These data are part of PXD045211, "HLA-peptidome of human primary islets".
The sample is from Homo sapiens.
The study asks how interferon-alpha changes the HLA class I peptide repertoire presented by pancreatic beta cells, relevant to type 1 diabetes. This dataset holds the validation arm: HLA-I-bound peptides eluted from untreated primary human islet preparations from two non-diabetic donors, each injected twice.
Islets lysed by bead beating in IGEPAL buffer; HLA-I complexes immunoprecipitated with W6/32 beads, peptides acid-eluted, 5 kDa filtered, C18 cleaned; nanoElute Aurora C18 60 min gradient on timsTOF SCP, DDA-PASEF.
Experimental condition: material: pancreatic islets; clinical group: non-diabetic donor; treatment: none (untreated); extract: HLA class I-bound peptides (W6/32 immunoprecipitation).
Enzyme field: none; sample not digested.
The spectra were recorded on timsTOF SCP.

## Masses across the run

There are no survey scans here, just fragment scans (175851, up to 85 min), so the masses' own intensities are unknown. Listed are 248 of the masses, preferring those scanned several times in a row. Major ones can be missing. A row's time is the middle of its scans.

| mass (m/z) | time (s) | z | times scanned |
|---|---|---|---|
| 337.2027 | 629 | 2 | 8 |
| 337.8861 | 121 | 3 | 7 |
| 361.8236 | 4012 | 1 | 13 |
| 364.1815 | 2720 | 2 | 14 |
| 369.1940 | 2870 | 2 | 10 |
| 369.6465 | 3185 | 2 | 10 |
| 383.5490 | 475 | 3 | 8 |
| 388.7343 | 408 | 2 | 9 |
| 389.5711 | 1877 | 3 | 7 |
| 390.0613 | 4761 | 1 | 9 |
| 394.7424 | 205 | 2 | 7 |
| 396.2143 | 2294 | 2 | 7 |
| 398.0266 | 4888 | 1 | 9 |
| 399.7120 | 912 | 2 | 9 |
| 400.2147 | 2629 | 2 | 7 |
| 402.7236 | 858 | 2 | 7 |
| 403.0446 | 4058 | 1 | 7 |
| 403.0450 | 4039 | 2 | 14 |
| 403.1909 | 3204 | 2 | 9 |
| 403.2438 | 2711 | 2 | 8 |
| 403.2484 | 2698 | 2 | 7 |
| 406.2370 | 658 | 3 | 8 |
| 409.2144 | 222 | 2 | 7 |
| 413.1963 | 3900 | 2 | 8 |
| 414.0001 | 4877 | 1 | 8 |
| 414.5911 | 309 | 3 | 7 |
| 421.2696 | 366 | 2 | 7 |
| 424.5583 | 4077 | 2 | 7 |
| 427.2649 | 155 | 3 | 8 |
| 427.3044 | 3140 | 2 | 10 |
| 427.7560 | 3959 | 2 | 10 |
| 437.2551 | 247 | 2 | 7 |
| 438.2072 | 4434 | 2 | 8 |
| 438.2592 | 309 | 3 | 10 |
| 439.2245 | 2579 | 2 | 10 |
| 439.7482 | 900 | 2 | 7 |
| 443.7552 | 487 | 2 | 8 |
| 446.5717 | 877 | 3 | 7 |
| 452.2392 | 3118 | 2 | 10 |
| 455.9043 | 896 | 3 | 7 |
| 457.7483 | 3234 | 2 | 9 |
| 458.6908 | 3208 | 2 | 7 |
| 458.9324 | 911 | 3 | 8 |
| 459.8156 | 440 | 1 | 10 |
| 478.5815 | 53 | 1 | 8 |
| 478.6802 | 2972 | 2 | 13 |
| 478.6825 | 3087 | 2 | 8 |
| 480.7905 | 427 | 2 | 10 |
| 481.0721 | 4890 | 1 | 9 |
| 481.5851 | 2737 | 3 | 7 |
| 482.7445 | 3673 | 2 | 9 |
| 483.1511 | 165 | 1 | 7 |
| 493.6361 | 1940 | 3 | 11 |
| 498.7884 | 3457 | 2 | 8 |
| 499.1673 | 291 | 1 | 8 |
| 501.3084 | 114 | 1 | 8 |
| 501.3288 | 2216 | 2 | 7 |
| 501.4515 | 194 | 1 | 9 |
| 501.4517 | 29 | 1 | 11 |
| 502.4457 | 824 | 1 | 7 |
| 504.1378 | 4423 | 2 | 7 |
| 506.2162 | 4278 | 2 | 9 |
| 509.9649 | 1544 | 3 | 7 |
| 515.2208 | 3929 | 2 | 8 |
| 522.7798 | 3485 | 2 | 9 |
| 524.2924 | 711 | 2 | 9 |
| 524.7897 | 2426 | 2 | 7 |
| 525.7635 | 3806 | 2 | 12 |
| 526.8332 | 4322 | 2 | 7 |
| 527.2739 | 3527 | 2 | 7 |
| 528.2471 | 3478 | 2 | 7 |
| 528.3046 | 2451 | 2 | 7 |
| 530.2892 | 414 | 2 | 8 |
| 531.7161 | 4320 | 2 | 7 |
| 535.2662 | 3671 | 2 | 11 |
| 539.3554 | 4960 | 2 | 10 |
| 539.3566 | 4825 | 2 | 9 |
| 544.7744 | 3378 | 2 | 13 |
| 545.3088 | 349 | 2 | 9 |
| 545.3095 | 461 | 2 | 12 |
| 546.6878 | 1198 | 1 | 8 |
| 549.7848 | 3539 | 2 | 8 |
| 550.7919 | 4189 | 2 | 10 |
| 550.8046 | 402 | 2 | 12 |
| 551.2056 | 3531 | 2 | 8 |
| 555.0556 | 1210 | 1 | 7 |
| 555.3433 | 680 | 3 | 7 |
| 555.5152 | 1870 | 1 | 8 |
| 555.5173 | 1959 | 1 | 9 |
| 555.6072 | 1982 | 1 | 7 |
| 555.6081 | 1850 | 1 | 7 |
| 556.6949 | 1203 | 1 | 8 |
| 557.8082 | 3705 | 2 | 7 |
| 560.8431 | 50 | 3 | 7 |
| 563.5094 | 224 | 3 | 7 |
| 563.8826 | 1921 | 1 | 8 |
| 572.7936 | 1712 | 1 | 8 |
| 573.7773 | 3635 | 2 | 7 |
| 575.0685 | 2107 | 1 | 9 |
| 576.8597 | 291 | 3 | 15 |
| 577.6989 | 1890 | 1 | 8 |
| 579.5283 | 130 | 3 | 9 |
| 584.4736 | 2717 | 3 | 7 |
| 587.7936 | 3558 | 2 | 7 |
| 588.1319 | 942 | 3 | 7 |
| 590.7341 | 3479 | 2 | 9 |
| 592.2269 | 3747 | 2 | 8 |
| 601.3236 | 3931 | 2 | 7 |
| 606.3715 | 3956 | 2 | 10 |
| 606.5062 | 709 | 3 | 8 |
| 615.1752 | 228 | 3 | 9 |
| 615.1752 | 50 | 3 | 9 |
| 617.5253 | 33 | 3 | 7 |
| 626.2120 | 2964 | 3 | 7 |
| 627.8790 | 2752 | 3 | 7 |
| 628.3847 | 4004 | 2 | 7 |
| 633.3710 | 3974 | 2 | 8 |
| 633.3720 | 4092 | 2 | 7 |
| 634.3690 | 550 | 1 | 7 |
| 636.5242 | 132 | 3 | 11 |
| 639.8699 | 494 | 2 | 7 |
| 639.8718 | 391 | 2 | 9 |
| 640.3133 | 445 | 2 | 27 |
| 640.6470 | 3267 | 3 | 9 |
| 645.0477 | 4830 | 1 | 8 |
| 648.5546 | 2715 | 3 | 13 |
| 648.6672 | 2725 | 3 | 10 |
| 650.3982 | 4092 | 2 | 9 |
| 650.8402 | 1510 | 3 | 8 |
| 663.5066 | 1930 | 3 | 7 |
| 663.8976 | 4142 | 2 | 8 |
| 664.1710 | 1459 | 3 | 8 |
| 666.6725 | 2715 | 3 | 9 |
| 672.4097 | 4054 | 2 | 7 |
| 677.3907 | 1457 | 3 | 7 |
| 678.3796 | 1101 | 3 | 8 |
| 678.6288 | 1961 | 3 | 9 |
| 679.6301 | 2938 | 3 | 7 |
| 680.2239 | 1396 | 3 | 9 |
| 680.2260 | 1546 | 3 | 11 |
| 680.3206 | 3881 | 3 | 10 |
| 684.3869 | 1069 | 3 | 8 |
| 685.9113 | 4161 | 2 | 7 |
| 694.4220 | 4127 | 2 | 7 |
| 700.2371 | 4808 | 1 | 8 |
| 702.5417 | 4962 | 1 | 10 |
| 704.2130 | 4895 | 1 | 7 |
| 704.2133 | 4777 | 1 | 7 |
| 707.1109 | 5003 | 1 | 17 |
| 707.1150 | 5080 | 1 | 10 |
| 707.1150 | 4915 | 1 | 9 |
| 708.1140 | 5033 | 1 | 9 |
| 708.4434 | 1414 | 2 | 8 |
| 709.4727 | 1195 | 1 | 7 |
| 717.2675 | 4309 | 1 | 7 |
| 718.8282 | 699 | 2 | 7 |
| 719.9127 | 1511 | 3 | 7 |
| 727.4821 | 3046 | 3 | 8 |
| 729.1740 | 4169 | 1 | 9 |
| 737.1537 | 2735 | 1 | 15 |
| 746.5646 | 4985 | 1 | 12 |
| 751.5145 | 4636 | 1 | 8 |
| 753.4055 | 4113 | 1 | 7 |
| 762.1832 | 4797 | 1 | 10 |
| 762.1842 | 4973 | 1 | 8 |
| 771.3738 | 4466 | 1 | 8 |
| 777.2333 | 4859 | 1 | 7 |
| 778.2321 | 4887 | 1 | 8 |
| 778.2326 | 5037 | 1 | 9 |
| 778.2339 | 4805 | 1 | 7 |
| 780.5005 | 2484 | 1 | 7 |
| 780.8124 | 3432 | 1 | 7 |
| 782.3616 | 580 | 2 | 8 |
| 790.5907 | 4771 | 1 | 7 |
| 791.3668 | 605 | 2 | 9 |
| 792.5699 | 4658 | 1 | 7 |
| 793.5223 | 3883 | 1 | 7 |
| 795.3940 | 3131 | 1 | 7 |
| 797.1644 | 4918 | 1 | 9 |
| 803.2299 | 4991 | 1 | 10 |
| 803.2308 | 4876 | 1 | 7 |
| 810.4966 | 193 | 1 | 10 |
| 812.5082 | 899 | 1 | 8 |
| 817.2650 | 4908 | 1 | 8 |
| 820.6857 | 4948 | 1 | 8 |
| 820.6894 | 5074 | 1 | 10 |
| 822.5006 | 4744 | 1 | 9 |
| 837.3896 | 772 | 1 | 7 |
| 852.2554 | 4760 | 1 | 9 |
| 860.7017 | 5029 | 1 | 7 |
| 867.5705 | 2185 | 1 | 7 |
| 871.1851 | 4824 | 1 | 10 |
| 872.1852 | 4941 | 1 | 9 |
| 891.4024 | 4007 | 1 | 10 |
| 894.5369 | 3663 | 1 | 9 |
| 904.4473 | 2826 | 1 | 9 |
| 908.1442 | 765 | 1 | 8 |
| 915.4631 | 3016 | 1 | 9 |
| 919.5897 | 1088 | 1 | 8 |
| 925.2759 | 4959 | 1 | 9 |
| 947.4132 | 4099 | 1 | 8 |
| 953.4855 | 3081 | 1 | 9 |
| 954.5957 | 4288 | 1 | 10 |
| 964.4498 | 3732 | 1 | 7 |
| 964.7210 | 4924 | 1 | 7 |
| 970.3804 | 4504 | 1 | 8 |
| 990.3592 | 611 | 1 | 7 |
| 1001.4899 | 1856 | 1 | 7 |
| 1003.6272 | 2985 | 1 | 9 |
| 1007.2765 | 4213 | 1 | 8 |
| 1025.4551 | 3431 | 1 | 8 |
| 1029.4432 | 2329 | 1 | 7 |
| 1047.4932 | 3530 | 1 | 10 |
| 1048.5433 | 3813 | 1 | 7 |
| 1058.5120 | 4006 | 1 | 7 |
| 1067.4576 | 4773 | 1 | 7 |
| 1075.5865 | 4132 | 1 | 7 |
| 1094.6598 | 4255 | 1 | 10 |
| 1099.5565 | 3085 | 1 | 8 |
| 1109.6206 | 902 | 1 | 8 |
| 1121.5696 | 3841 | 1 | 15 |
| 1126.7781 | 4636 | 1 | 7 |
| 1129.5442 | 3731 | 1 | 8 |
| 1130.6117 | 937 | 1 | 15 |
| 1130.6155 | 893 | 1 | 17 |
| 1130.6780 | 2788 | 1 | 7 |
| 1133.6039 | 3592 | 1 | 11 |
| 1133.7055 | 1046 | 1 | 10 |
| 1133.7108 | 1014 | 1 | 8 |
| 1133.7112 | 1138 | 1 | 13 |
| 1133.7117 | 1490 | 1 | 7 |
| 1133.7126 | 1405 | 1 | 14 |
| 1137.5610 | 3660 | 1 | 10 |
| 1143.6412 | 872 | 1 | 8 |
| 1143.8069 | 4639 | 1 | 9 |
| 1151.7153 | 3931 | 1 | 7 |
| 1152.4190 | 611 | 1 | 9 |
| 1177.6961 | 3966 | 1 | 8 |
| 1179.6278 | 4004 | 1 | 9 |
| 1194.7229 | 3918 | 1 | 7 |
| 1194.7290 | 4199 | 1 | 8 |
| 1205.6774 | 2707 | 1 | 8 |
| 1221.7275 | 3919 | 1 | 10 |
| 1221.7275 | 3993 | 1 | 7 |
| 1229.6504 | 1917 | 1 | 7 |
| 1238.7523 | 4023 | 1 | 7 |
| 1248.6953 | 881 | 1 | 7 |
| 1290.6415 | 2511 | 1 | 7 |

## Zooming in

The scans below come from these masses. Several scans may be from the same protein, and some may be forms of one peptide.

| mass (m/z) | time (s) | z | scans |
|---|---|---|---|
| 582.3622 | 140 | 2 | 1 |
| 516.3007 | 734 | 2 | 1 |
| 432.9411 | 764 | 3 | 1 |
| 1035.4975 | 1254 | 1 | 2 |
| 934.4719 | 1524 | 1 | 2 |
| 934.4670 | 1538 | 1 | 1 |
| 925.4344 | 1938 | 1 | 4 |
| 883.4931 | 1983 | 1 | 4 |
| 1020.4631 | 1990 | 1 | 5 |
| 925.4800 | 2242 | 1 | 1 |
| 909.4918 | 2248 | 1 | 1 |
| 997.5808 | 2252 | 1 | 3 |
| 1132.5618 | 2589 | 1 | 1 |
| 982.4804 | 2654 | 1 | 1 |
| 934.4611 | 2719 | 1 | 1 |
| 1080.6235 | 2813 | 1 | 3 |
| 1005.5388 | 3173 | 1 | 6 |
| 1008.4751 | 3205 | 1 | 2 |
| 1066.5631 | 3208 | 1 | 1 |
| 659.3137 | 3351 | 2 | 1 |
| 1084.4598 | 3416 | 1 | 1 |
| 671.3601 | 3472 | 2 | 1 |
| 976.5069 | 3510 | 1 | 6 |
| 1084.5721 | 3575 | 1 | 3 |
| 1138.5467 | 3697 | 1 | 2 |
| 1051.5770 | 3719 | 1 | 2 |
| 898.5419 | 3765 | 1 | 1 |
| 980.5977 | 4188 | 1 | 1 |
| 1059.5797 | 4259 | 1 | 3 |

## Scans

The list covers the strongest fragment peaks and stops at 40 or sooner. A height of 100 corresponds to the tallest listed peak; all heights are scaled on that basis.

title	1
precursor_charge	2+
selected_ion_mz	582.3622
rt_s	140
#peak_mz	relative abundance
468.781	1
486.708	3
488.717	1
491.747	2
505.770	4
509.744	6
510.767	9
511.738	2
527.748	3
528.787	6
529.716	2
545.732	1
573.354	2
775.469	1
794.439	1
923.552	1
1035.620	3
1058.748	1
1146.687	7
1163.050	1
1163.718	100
What each peak is:
m/z 794.439: y6
m/z 1035.620: y8 +LK
m/z 775.469: b6
m/z 573.354: prec-18^2
m/z 1163.718: prec
Interpretation: KLKEYLKNK, probable, 90%

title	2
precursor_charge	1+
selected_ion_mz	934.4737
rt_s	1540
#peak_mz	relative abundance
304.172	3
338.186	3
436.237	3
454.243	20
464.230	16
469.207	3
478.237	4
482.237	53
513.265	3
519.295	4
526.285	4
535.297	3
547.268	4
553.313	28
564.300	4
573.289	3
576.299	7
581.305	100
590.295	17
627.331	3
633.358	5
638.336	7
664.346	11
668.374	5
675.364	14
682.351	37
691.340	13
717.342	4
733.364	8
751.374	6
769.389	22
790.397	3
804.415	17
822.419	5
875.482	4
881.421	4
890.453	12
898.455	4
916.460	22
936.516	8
What each peak is:
m/z 590.295: y5
m/z 691.340: y6 +T
m/z 790.397: y7 +V
m/z 482.237: b5
m/z 581.305: b6 +V
m/z 682.351: b7 +T
m/z 769.389: b8 +S
m/z 464.230: b5-18
m/z 664.346: b7-18
m/z 751.374: b8-18
m/z 454.243: a5
m/z 553.313: a6
m/z 916.460: prec-18
m/z 338.186: int(VTH)
Interpretation: GSVTHVTSF, secure, 99%

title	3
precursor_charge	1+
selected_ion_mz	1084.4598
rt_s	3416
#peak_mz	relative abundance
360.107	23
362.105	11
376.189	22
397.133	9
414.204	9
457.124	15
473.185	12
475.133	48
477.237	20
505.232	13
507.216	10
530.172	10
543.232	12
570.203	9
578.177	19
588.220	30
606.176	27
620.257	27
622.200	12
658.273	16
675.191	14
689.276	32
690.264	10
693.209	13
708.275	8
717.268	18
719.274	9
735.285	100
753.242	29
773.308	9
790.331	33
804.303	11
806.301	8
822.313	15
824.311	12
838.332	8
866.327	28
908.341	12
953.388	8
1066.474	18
What each peak is:
m/z 824.311: y7
m/z 376.189: b3 +FLD
m/z 505.232: b4 +E
m/z 620.257: b5 +D
m/z 735.285: b6 +D
m/z 866.327: b7 +M
m/z 806.301: y7-18
m/z 717.268: b6-18
m/z 477.237: a4
m/z 838.332: a7
m/z 360.107: int(DED)
m/z 362.105: int(DDM)
m/z 473.185: int(LDED)
m/z 475.133: int(DEDD)
Interpretation: FLDEDDMSL, secure, 99%

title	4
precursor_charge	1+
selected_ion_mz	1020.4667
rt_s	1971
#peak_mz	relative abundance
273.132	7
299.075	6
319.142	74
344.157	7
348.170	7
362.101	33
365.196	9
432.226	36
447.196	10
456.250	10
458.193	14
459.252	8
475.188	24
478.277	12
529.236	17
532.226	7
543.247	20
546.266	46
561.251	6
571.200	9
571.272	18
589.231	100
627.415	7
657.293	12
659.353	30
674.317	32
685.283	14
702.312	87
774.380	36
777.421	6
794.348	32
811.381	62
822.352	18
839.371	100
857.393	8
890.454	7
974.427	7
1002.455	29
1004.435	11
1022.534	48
What each peak is:
m/z 319.142: y2 +HY
m/z 432.226: y3 +L
m/z 546.266: y4 +N
m/z 659.353: y5 +L
m/z 774.380: y6 +D
m/z 362.101: b3 +MDD
m/z 475.188: b4 +L
m/z 589.231: b5 +N
m/z 702.312: b6 +L
m/z 839.371: b7 +H
m/z 529.236: y4-17
m/z 685.283: b6-17
m/z 822.352: b7-17
m/z 447.196: a4
m/z 674.317: a6
m/z 811.381: a7
m/z 1002.455: prec-18
m/z 365.196: int(NLH)
m/z 456.250: int(DLNL)
m/z 458.193: int(DDLN)
m/z 478.277: int(LNLH)
Interpretation: MDDLNLHY, secure, 99%

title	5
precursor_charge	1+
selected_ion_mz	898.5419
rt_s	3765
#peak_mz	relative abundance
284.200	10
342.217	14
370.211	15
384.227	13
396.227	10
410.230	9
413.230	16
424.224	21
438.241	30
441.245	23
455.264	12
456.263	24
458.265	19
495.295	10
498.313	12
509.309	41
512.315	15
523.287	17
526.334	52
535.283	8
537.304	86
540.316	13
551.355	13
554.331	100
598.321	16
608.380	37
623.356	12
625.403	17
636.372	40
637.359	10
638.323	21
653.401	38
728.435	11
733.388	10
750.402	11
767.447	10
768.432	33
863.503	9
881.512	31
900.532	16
What each peak is:
m/z 728.435: y7
m/z 284.200: b3 +GLL
m/z 455.264: b5 +GN
m/z 554.331: b6 +V
m/z 653.401: b7 +V
m/z 767.447: b8 +N
m/z 598.321: y6-17
m/z 438.241: b5-17
m/z 537.304: b6-17
m/z 636.372: b7-17
m/z 526.334: a6
m/z 625.403: a7
m/z 881.512: prec-17
m/z 370.211: int(GNVV)
m/z 384.227: int(LGNV)
Interpretation: GLLGNVVNI, secure, 99%

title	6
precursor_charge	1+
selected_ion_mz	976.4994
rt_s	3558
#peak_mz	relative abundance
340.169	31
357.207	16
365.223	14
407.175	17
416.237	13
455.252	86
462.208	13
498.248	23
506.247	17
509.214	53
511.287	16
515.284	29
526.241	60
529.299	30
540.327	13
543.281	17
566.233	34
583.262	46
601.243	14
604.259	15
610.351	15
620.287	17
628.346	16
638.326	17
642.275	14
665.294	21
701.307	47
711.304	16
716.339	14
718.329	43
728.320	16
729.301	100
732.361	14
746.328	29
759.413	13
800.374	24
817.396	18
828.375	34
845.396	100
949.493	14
What each peak is:
m/z 526.241: b5
m/z 583.262: b6 +G
m/z 746.328: b7 +Y
m/z 845.396: b8 +V
m/z 509.214: b5-17
m/z 566.233: b6-17
m/z 728.320: b7-18
m/z 729.301: b7-17
m/z 828.375: b8-17
m/z 498.248: a5
m/z 718.329: a7
m/z 817.396: a8
m/z 407.175: int(WGY)
m/z 506.247: int(WGYV)
Interpretation: GPANWGYVL, secure, 99%

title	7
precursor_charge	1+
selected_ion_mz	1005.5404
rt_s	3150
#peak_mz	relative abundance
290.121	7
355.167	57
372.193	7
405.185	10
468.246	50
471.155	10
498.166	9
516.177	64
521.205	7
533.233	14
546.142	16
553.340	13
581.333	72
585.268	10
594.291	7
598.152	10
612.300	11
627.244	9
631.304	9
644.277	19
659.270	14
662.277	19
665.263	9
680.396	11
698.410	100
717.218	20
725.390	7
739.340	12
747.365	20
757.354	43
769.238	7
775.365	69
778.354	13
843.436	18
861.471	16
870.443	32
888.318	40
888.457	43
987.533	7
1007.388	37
What each peak is:
m/z 698.410: y6
m/z 861.471: y7 +Y
m/z 405.185: b4
m/z 533.233: b5 +Q
m/z 662.277: b6 +E
m/z 775.365: b7 +L
m/z 888.457: b8 +I
m/z 680.396: y6-18
m/z 644.277: b6-18
m/z 757.354: b7-18
m/z 870.443: b8-18
m/z 747.365: a7
m/z 987.533: prec-18
m/z 355.167: int(PQE)
m/z 468.246: int(PQEL)
m/z 581.333: int(PQELI)
Interpretation: GSYPQELIV, secure, 99%

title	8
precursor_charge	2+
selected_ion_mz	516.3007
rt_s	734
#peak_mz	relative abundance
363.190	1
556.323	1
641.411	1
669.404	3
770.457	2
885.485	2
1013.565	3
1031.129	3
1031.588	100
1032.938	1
What each peak is:
m/z 363.190: y3 +TDK
m/z 556.323: b6
m/z 669.404: b7 +L
m/z 770.457: b8 +T
m/z 885.485: b9 +D
m/z 641.411: a7
m/z 1031.588: prec
Interpretation: RLAGSALTDK, probable, 90%

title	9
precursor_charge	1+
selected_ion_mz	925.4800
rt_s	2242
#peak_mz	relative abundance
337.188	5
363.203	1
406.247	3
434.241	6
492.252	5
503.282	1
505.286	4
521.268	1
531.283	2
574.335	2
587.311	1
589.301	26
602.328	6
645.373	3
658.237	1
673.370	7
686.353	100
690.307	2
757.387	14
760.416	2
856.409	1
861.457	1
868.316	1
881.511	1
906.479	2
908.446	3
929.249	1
What each peak is:
m/z 492.252: y5
m/z 589.301: y6 +P
m/z 686.353: y7 +P
m/z 757.387: y8 +A
m/z 337.188: b4
m/z 434.241: b5 +P
m/z 531.283: b6 +P
m/z 602.328: b7 +A
m/z 673.370: b8 +A
m/z 760.416: b9 +S
m/z 406.247: a5
m/z 574.335: a7
m/z 645.373: a8
m/z 908.446: prec-17
m/z 363.203: int(PAPP)
m/z 521.268: int(PPPAAS)
Interpretation: APAPPPAASF, secure, 99%

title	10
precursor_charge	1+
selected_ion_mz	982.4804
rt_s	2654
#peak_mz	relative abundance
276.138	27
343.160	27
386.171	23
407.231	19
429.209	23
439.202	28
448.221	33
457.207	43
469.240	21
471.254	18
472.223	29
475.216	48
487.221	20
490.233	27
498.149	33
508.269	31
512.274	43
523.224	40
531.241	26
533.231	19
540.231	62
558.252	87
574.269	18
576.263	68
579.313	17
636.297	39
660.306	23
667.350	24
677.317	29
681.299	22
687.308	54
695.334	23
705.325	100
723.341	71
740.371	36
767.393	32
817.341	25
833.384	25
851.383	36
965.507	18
What each peak is:
m/z 407.231: y3 +FQL
m/z 508.269: y4 +T
m/z 579.313: y5 +A
m/z 767.393: y7 +TS
m/z 475.216: b5
m/z 576.263: b6 +T
m/z 723.341: b7 +F
m/z 851.383: b8 +Q
m/z 386.171: b4-18
m/z 457.207: b5-18
m/z 558.252: b6-18
m/z 705.325: b7-18
m/z 833.384: b8-18
m/z 695.334: a7
m/z 276.138: int(FQ)
m/z 448.221: int(ATFQ)
Interpretation: SQTSATFQL, secure, 99%

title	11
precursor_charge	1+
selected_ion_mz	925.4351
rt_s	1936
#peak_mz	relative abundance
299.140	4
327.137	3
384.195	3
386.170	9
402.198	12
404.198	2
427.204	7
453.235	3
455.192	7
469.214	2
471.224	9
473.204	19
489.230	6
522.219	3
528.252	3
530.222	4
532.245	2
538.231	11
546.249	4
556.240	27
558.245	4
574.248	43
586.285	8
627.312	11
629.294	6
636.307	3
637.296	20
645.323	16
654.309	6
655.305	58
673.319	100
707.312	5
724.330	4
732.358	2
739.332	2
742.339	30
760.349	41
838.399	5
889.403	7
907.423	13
What each peak is:
m/z 453.235: y4
m/z 654.309: y7 +GGS
m/z 838.399: y9 +PS
m/z 386.170: b5
m/z 473.204: b6 +S
m/z 574.248: b7 +T
m/z 673.319: b8 +V
m/z 760.349: b9 +S
m/z 636.307: y7-18
m/z 455.192: b6-18
m/z 556.240: b7-18
m/z 655.305: b8-18
m/z 742.339: b9-18
m/z 546.249: a7
m/z 645.323: a8
m/z 732.358: a9
m/z 907.423: prec-18
m/z 299.140: int(PSGG)
Interpretation: SPSGGSTVSF, secure, 99%

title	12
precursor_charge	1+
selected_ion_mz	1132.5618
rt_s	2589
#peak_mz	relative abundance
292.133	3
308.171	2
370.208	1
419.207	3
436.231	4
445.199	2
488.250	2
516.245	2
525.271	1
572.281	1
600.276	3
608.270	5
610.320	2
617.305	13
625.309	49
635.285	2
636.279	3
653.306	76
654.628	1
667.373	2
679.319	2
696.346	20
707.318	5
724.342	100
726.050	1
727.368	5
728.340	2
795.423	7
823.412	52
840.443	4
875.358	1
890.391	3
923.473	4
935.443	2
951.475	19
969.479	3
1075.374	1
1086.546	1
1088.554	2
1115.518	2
What each peak is:
m/z 617.305: y5
m/z 516.245: b4
m/z 653.306: b5 +H
m/z 724.342: b6 +A
m/z 823.412: b7 +V
m/z 951.475: b8 +Q
m/z 292.133: y2-18
m/z 600.276: y5-17
m/z 728.340: y6-17
m/z 636.279: b5-17
m/z 707.318: b6-17
m/z 488.250: a4
m/z 625.309: a5
m/z 696.346: a6
m/z 795.423: a7
m/z 923.473: a8
m/z 1115.518: prec-17
m/z 308.171: int(HAV)
m/z 436.231: int(QHAV)
Interpretation: [Gln->pyro-Glu]-QLYQHAVQY, secure, 99%

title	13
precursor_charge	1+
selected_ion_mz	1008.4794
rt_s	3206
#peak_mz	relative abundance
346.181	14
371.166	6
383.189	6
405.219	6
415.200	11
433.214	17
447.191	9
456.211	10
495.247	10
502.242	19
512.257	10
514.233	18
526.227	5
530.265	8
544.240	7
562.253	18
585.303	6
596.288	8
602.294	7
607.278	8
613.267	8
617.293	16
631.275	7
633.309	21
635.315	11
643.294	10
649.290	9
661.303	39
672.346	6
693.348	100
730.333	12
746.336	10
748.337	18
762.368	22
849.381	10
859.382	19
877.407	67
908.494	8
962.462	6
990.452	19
What each peak is:
m/z 495.247: y4
m/z 693.348: y6 +PT
m/z 514.233: b5
m/z 661.303: b6 +F
m/z 748.337: b7 +S
m/z 762.368: y7-18
m/z 643.294: b6-18
m/z 730.333: b7-18
m/z 633.309: a6
m/z 346.181: int(PTF)
m/z 383.189: int(PSPT)
m/z 433.214: int(SPTF)
m/z 530.265: int(PSPTF)
m/z 562.253: int(PTFSE)
m/z 617.293: int(PSPTFS)
Interpretation: MPSPTFSEL, secure, 99%

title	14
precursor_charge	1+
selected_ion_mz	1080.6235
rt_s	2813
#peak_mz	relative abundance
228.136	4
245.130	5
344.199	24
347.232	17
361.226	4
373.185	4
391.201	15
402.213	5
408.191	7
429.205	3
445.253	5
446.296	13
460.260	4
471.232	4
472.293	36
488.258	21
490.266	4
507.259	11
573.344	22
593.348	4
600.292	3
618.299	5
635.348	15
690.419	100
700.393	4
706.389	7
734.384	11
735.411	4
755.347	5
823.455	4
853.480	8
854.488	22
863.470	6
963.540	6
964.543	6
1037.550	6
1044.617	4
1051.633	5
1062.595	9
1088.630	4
What each peak is:
m/z 347.232: y3 +KTV
m/z 446.296: y4 +V
m/z 593.348: y5 +F
m/z 690.419: y6 +P
m/z 853.480: y7 +Y
m/z 228.136: b2 +NL
m/z 391.201: b3 +Y
m/z 488.258: b4 +P
m/z 734.384: b6 +FV
m/z 963.540: b8 +KT
m/z 471.232: b4-17
m/z 618.299: b5-17
m/z 460.260: a4
m/z 706.389: a6
m/z 1062.595: prec-18
m/z 245.130: int(PF)
m/z 344.199: int(PFV)
m/z 408.191: int(YPF)
m/z 472.293: int(PFVK)
m/z 507.259: int(YPFV)
m/z 573.344: int(PFVKT)
m/z 964.543: b8 M+1
Interpretation: NLYPFVKTV, secure, 99%

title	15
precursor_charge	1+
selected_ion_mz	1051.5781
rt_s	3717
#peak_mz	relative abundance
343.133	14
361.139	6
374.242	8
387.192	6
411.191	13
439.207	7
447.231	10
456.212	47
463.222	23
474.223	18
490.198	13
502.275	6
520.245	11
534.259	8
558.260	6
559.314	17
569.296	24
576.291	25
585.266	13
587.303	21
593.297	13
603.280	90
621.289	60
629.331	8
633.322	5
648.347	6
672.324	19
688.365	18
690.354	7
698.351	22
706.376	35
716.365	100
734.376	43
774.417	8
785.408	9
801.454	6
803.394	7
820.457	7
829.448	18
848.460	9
What each peak is:
m/z 463.222: b4
m/z 520.245: b5 +G
m/z 621.289: b6 +T
m/z 734.376: b7 +I
m/z 603.280: b6-18
m/z 716.365: b7-18
m/z 829.448: b8-18
m/z 593.297: a6
m/z 706.376: a7
m/z 361.139: int(SDGT)
m/z 387.192: int(DGTI)
Interpretation: FLSDGTIISV, probable, 90%

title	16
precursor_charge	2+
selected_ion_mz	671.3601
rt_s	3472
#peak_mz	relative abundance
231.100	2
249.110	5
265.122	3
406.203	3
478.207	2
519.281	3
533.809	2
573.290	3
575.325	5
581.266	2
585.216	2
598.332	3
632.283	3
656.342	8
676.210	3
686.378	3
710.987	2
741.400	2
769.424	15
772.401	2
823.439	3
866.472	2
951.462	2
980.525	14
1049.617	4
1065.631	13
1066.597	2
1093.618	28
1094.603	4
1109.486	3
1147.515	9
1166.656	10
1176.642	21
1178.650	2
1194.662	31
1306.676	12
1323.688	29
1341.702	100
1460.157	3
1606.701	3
What each peak is:
m/z 249.110: y2 +TE
m/z 573.290: y5 +PNL
m/z 686.378: y6 +L
m/z 823.439: y7 +H
m/z 1049.617: y9 +IL
m/z 1178.650: y10 +E
m/z 406.203: b3 +YEI
m/z 519.281: b4 +L
m/z 656.342: b5 +H
m/z 769.424: b6 +L
m/z 866.472: b7 +P
m/z 980.525: b8 +N
m/z 1093.618: b9 +L
m/z 1194.662: b10 +T
m/z 231.100: y2-18
m/z 1176.642: b10-18
m/z 265.122: a2
m/z 1065.631: a9
m/z 1166.656: a10
m/z 1341.702: prec
m/z 1094.603: b9 M+1
Interpretation: YEILHLPNLTE, secure, 99%

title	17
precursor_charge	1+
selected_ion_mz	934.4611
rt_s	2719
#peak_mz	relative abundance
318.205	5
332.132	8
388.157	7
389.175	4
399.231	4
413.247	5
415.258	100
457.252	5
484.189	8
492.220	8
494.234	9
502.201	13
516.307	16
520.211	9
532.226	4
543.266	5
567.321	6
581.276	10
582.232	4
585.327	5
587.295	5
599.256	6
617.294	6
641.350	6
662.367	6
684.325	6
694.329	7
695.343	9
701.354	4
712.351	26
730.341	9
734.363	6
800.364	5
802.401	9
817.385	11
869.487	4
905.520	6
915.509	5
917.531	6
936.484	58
What each peak is:
m/z 318.205: y3 +LSV
m/z 415.258: y4 +P
m/z 516.307: y5 +T
m/z 332.132: b3 +AEM
m/z 520.211: b5 +ST
m/z 730.341: b7 +PL
m/z 817.385: b8 +S
m/z 585.327: y6-18
m/z 502.201: b5-18
m/z 599.256: b6-18
m/z 492.220: a5
m/z 399.231: int(STPL)
Interpretation: AEMSTPLSV, secure, 99%

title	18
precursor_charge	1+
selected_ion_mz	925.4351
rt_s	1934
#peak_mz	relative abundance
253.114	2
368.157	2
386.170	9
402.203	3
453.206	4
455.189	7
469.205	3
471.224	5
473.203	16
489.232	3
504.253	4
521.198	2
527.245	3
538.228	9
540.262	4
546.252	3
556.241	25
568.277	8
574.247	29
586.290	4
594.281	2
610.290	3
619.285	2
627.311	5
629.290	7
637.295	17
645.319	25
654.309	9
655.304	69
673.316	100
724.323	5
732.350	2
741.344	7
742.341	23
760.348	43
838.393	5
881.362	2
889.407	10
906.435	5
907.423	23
Same precursor as scan 11 and at about the same time. Recurring here: that scan's b5, b6, b7, b8, b9, y7 and y9.
What each peak is:
m/z 253.114: y2 +SF
m/z 540.262: y5 +STV
m/z 654.309: y7 +GG
m/z 741.344: y8 +S
m/z 838.393: y9 +P
m/z 386.170: b5
m/z 473.203: b6 +S
m/z 574.247: b7 +T
m/z 673.316: b8 +V
m/z 760.348: b9 +S
m/z 368.157: b5-18
m/z 455.189: b6-18
m/z 556.241: b7-18
m/z 655.304: b8-18
m/z 742.341: b9-18
m/z 546.252: a7
m/z 645.319: a8
m/z 732.350: a9
m/z 907.423: prec-18
Interpretation: SPSGGSTVSF, secure, 99%

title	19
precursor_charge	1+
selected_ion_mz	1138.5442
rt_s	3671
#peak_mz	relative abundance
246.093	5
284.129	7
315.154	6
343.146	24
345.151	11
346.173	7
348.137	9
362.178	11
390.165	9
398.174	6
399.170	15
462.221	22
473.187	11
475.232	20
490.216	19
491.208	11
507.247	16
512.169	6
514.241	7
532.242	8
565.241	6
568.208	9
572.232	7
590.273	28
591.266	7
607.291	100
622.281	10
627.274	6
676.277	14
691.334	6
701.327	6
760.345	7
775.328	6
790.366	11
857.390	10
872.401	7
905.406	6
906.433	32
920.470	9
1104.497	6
What each peak is:
m/z 607.291: y5
m/z 906.433: y8 +IGE
m/z 346.173: b3 +TMI
m/z 532.242: b5 +GE
m/z 760.345: b7 +PM
m/z 590.273: y5-17
m/z 775.328: y7-18
m/z 514.241: b5-18
m/z 343.146: int(PMN)
m/z 490.216: int(PMNF)
m/z 591.266: y5-17 M+1
Interpretation: TMIGEPMNFV, probable, 90%

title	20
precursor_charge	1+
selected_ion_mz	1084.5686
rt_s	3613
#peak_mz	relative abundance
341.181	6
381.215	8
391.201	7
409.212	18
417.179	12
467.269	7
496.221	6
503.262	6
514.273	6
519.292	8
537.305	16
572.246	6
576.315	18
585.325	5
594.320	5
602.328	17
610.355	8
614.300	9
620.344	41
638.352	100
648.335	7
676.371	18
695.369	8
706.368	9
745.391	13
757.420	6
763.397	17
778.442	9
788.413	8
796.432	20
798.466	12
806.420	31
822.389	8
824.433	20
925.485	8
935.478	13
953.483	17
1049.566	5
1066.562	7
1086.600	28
What each peak is:
m/z 676.371: y5
m/z 763.397: y6 +S
m/z 409.212: b4
m/z 537.305: b5 +K
m/z 638.352: b6 +T
m/z 824.433: b7 +W
m/z 953.483: b8 +E
m/z 745.391: y6-18
m/z 391.201: b4-18
m/z 519.292: b5-18
m/z 620.344: b6-18
m/z 806.420: b7-18
m/z 935.478: b8-18
m/z 381.215: a4
m/z 610.355: a6
m/z 796.432: a7
m/z 925.485: a8
m/z 1066.562: prec-18
m/z 417.179: int(TWE)
m/z 503.262: int(SKTW)
Interpretation: [Gln->pyro-Glu]-QPLSKTWEL, secure, 99%

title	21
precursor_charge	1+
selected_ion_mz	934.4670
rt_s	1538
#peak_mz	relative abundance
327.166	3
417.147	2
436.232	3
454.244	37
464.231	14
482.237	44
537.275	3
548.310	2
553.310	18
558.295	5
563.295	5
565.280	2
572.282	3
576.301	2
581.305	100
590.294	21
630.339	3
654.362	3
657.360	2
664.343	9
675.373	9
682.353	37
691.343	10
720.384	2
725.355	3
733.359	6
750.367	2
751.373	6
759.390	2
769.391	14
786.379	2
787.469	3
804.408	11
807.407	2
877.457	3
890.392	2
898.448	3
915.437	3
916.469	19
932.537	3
Same precursor as scan 2 and at about the same time. The peaks in common include scan 2's b5, b6, b7, b8, y5 and y6.
What each peak is:
m/z 590.294: y5
m/z 691.343: y6 +T
m/z 482.237: b5
m/z 581.305: b6 +V
m/z 682.353: b7 +T
m/z 769.391: b8 +S
m/z 572.282: y5-18
m/z 327.166: b4-18
m/z 464.231: b5-18
m/z 563.295: b6-18
m/z 664.343: b7-18
m/z 751.373: b8-18
m/z 454.244: a5
m/z 553.310: a6
m/z 654.362: a7
Interpretation: GSVTHVTSF, secure, 99%

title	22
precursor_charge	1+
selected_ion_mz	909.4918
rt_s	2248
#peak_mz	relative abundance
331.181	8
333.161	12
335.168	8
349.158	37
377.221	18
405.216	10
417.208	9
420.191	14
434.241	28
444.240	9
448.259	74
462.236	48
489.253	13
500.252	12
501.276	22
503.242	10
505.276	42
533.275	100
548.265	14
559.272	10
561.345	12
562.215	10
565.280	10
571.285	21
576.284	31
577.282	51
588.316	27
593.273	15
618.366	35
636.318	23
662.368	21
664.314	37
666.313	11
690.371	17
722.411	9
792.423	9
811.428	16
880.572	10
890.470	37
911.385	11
What each peak is:
m/z 377.221: y3 +MKV
m/z 448.259: y4 +A
m/z 561.345: y5 +L
m/z 618.366: y6 +G
m/z 349.158: b4
m/z 462.236: b5 +L
m/z 533.275: b6 +A
m/z 664.314: b7 +M
m/z 434.241: a5
m/z 505.276: a6
m/z 636.318: a7
m/z 331.181: int(AMK)
m/z 405.216: int(AYGL)
Interpretation: GAYGLAMKV, secure, 99%

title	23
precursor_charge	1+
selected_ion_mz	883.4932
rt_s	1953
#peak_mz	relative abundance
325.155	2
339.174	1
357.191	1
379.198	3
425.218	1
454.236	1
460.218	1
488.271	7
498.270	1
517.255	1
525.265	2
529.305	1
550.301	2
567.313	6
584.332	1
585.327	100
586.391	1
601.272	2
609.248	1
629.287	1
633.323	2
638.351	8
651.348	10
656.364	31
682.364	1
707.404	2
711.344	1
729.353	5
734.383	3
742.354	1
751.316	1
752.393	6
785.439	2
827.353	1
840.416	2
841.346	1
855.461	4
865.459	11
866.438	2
What each peak is:
m/z 488.271: y5
m/z 585.327: y6 +P
m/z 656.364: y7 +A
m/z 550.301: b6
m/z 651.348: b7 +T
m/z 752.393: b8 +T
m/z 567.313: y6-18
m/z 638.351: y7-18
m/z 379.198: b4-17
m/z 734.383: b8-18
m/z 454.236: int(PPGTT)
Interpretation: VQAPPGTTI, secure, 99%

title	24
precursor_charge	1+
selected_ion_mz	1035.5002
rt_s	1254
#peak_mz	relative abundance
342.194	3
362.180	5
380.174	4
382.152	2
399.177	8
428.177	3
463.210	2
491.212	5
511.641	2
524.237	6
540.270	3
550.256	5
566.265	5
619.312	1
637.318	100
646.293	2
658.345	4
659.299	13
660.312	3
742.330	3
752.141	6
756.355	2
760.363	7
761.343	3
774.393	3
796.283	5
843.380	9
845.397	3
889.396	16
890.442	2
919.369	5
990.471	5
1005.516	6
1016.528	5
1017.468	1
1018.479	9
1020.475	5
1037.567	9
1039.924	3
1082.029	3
What each peak is:
m/z 540.270: y4
m/z 637.318: y5 +P
m/z 774.393: y6 +H
m/z 399.177: b3 +FNH
m/z 659.299: b5 +PY
m/z 760.363: b6 +T
m/z 889.396: b7 +E
m/z 619.312: y5-18
m/z 756.355: y6-18
m/z 742.330: b6-18
m/z 1017.468: prec-18
m/z 1018.479: prec-17
m/z 362.180: int(PYT)
m/z 491.212: int(PYTE)
m/z 660.312: b5 M+1
Interpretation: FNHPYTEK, secure, 99%

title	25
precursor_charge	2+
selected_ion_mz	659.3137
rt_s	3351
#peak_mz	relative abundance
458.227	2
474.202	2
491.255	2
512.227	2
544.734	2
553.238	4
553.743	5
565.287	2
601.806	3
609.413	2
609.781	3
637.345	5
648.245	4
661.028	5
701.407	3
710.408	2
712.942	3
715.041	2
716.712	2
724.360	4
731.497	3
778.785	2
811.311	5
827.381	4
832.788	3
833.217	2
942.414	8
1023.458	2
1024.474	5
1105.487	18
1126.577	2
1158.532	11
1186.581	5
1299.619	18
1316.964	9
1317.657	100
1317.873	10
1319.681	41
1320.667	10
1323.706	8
What each peak is:
m/z 458.227: y3 +YYL
m/z 827.381: y6 +MTH
m/z 942.414: y7 +D
m/z 1105.487: y8 +Y
m/z 553.238: y8^2
m/z 609.781: y9^2 +L
m/z 491.255: b4
m/z 1023.458: b8
m/z 512.227: b8^2
Interpretation: VLYDMTHYYL, probable, 90%

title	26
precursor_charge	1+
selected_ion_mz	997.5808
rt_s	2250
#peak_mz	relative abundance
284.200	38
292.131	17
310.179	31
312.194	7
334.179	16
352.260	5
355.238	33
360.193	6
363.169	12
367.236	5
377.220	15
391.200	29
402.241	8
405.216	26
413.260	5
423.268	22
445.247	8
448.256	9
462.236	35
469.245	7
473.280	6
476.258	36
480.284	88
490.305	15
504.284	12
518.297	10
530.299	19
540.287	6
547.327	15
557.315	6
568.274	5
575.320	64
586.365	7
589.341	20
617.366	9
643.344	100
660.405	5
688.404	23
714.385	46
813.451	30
What each peak is:
m/z 310.179: y2 +YK
m/z 423.268: y3 +L
m/z 480.284: y4 +G
m/z 643.344: y5 +Y
m/z 714.385: y6 +A
m/z 813.451: y7 +V
m/z 284.200: b3 +AIV
m/z 355.238: b4 +A
m/z 518.297: b5 +Y
m/z 575.320: b6 +G
m/z 688.404: b7 +L
m/z 557.315: b6-18
m/z 490.305: a5
m/z 547.327: a6
m/z 660.405: a7
m/z 292.131: int(AYG)
m/z 334.179: int(VAY)
m/z 391.200: int(VAYG)
m/z 405.216: int(AYGL)
Interpretation: AIVAYGLYK, probable, 95%; alternatively VALAYGIYK, outside chance, 5%
The fragments do not clearly separate these candidates.

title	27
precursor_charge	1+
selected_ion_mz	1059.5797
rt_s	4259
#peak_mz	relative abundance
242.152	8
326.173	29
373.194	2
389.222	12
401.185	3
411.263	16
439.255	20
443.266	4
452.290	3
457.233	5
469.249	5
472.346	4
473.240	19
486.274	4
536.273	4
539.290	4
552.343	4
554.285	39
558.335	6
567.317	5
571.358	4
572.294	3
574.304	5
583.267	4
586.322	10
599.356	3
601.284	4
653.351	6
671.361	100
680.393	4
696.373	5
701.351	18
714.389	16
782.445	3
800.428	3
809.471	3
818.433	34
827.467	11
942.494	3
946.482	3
What each peak is:
m/z 574.304: y5
m/z 671.361: y6 +P
m/z 818.433: y7 +F
m/z 946.482: y8 +Q
m/z 242.152: b2 +LQ
m/z 389.222: b3 +F
m/z 486.274: b4 +P
m/z 599.356: b5 +L
m/z 714.389: b6 +D
m/z 827.467: b7 +L
m/z 942.494: b8 +D
m/z 653.351: y6-18
m/z 800.428: y7-18
m/z 469.249: b4-17
m/z 696.373: b6-18
m/z 809.471: b7-18
m/z 571.358: a5
m/z 326.173: int(PLD)
m/z 373.194: int(QFP)
m/z 439.255: int(PLDL)
m/z 457.233: int(LDLD)
m/z 473.240: int(FPLD)
m/z 554.285: int(PLDLD)
Interpretation: LQFPLDLDV, favoured, 80%; alternatively IQFPLDLDV, outside chance, 20%
Leucine and isoleucine cannot be told apart here.

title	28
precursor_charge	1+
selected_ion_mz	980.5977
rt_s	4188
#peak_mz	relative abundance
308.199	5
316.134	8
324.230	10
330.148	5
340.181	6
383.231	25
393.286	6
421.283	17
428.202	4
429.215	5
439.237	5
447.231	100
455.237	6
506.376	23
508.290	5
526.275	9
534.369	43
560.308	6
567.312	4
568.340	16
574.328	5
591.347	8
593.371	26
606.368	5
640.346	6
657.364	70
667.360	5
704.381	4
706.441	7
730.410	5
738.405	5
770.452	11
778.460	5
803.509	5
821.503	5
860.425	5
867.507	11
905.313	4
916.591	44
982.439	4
What each peak is:
m/z 447.231: y4
m/z 560.308: y5 +L
m/z 657.364: y6 +P
m/z 770.452: y7 +L
m/z 867.507: y8 +P
m/z 324.230: b3 +LPL
m/z 421.283: b4 +P
m/z 534.369: b5 +L
m/z 778.460: b7 +PM[Oxidation]
m/z 383.231: y4-64
m/z 429.215: y4-18
m/z 593.371: y6-64
m/z 803.509: y8-64
m/z 393.286: a4
m/z 506.376: a5
m/z 916.591: prec-64
m/z 308.199: int(PLP)
m/z 316.134: int(PM[Oxidation]A)
m/z 455.237: int(PLPM[Oxidation])
m/z 526.275: int(PLPM[Oxidation]A)
Interpretation: LPLPLPM[Oxidation]AL, secure, 99%

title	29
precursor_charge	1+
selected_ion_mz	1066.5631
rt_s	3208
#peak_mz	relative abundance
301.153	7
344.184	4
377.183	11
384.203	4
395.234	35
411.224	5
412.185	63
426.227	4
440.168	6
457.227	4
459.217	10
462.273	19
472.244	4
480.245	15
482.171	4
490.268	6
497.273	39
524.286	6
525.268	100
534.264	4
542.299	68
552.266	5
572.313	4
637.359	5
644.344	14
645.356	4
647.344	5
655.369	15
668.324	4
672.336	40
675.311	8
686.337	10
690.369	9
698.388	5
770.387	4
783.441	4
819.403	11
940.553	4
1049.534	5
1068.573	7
What each peak is:
m/z 395.234: y3 +FTK
m/z 542.299: y4 +F
m/z 783.441: y6 +QI
m/z 412.185: b4
m/z 525.268: b5 +I
m/z 672.336: b6 +F
m/z 819.403: b7 +F
m/z 524.286: y4-18
m/z 497.273: a5
m/z 644.344: a6
m/z 1049.534: prec-17
m/z 301.153: int(TAQ)
m/z 645.356: a6 M+1
Interpretation: [Gln->pyro-Glu]-QTAQIFFTK, secure, 99%

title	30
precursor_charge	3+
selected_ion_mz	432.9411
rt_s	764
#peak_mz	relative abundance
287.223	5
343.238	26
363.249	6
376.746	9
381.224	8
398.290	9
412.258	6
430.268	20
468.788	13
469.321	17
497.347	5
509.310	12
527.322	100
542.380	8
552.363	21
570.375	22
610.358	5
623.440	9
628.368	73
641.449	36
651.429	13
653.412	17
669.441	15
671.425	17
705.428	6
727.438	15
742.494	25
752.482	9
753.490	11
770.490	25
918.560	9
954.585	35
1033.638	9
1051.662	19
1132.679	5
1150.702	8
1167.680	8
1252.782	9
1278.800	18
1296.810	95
What each peak is:
m/z 343.238: y3 +PVK
m/z 430.268: y4 +S
m/z 527.322: y5 +P
m/z 628.368: y6 +T
m/z 727.438: y7 +V
m/z 398.290: b3 +RLK
m/z 469.321: b4 +A
m/z 570.375: b5 +T
m/z 669.441: b6 +V
m/z 770.490: b7 +T
m/z 954.585: b9 +PS
m/z 1150.702: b11 +PV
m/z 412.258: y4-18
m/z 509.310: y5-18
m/z 610.358: y6-18
m/z 552.363: b5-18
m/z 651.429: b6-18
m/z 752.482: b7-18
m/z 376.746: b7-18^2
m/z 468.788: b9-18^2
m/z 1132.679: b11-18
m/z 542.380: a5
m/z 641.449: a6
m/z 742.494: a7
m/z 1296.810: prec
Interpretation: RLKATVTPSPVK, secure, 99%

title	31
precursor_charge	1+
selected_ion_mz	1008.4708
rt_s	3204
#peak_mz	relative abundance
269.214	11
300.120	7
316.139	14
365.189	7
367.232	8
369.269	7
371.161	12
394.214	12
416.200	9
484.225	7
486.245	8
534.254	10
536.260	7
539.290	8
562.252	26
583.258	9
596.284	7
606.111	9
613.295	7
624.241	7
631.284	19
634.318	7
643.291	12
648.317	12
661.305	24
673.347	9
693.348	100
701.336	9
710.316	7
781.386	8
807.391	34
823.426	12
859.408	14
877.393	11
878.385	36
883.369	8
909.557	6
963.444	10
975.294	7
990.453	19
What each peak is:
m/z 596.284: y5
m/z 693.348: y6 +P
m/z 316.139: b3 +MPS
m/z 661.305: b6 +PTF
m/z 877.393: b8 +SE
m/z 859.408: y8-18
m/z 643.291: b6-18
m/z 990.453: prec-18
m/z 562.252: int(PTFSE)
Interpretation: MPSPTFSEL, secure, 99%

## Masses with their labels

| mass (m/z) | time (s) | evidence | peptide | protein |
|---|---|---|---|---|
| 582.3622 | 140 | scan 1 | KLKEYLKNK | VPS4B |
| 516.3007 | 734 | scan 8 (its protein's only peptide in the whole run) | RLAGSALTDK | ARHGEF12 (rests on one peptide) |
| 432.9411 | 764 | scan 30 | RLKATVTPSPVK | NUCKS1 |
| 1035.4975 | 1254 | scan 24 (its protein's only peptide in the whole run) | FNHPYTEK | KLHDC2 (rests on one peptide) |
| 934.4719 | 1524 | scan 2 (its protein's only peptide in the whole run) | GSVTHVTSF | SMTN (rests on one peptide) |
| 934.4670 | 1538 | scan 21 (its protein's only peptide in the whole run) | GSVTHVTSF | SMTN (rests on one peptide) |
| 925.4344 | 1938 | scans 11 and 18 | SPSGGSTVSF | TNS1 |
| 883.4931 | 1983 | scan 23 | VQAPPGTTI | PLSCR3 |
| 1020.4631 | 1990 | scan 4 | MDDLNLHY | SPRYD3 |
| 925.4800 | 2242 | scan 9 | APAPPPAASF | FA2H |
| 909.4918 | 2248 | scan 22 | GAYGLAMKV | TNS1 (or a close relative) |
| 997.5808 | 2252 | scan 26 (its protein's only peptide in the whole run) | AIVAYGLYK | HIGD1A (rests on one peptide) |
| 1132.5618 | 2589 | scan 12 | [Gln->pyro-Glu]-QLYQHAVQY | VPS4B |
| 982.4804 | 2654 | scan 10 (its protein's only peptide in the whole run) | SQTSATFQL | NAE1 (rests on one peptide) |
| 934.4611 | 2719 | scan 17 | AEMSTPLSV | RIPK1 |
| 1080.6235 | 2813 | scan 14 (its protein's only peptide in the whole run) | NLYPFVKTV | ATIC (rests on one peptide) |
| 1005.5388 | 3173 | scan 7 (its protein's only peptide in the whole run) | GSYPQELIV | MTMR3 (rests on one peptide) |
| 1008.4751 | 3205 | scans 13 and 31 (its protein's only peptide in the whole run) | MPSPTFSEL | PEG3 (rests on one peptide) |
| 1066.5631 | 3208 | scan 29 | [Gln->pyro-Glu]-QTAQIFFTK | SPRYD3 |
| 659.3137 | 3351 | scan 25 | VLYDMTHYYL | FA2H |
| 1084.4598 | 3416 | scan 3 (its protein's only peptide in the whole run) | FLDEDDMSL | ANKLE2 (rests on one peptide) |
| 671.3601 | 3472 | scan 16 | YEILHLPNLTE | spa of Staphylococcus aureus, a contaminant |
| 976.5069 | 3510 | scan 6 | GPANWGYVL | EDEM1 |
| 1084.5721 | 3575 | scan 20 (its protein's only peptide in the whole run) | [Gln->pyro-Glu]-QPLSKTWEL | RNF2 (rests on one peptide) |
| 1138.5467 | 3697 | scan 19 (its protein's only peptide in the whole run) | TMIGEPMNFV | CDC42SE1 (rests on one peptide) |
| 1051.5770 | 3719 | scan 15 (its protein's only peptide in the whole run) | FLSDGTIISV | UTP4 (rests on one peptide) |
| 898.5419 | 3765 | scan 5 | GLLGNVVNI | EDEM1 |
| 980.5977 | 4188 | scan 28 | LPLPLPM[Oxidation]AL | AMOTL1 |
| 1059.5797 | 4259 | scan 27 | LQFPLDLDV (I or L uncertain) | PLSCR3 (or a close relative) |

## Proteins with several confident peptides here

- Scans 1 and 12: 2 peptides of Vacuolar protein sorting-associated protein 4B (VPS4B, O75351). These scans cover residues 32-40 and 71-79 of its 444 residues.
- Scans 4 and 29: 2 peptides of SPRY domain-containing protein 3 (SPRYD3, Q8NCJ5). These scans cover residues 15-22 and 157-165 of its 442 residues.
- Scans 5 and 6: 2 peptides of ER degradation-enhancing alpha-mannosidase-like protein 1 (EDEM1, Q92611). These scans cover residues 96-104 and 345-353 of its 657 residues.
- Scans 9 and 25: 2 peptides of Fatty acid 2-hydroxylase (FA2H, Q7L5A8). These scans cover residues 2-11 and 309-318 of its 372 residues.
- Scans 11, 18 and 22: 2 peptides of Tensin-1 (TNS1, Q9HBL0). These scans cover residues 1525-1534 and 1599-1607 of its 1839 residues. 1 of the peptides could also come from a close relative.
- Scans 23 and 27: 2 peptides of Phospholipid scramblase 3 (PLSCR3, Q9NRY6). These scans cover residues 172-180 and 256-264 of its 295 residues. 1 of the peptides could also come from a close relative.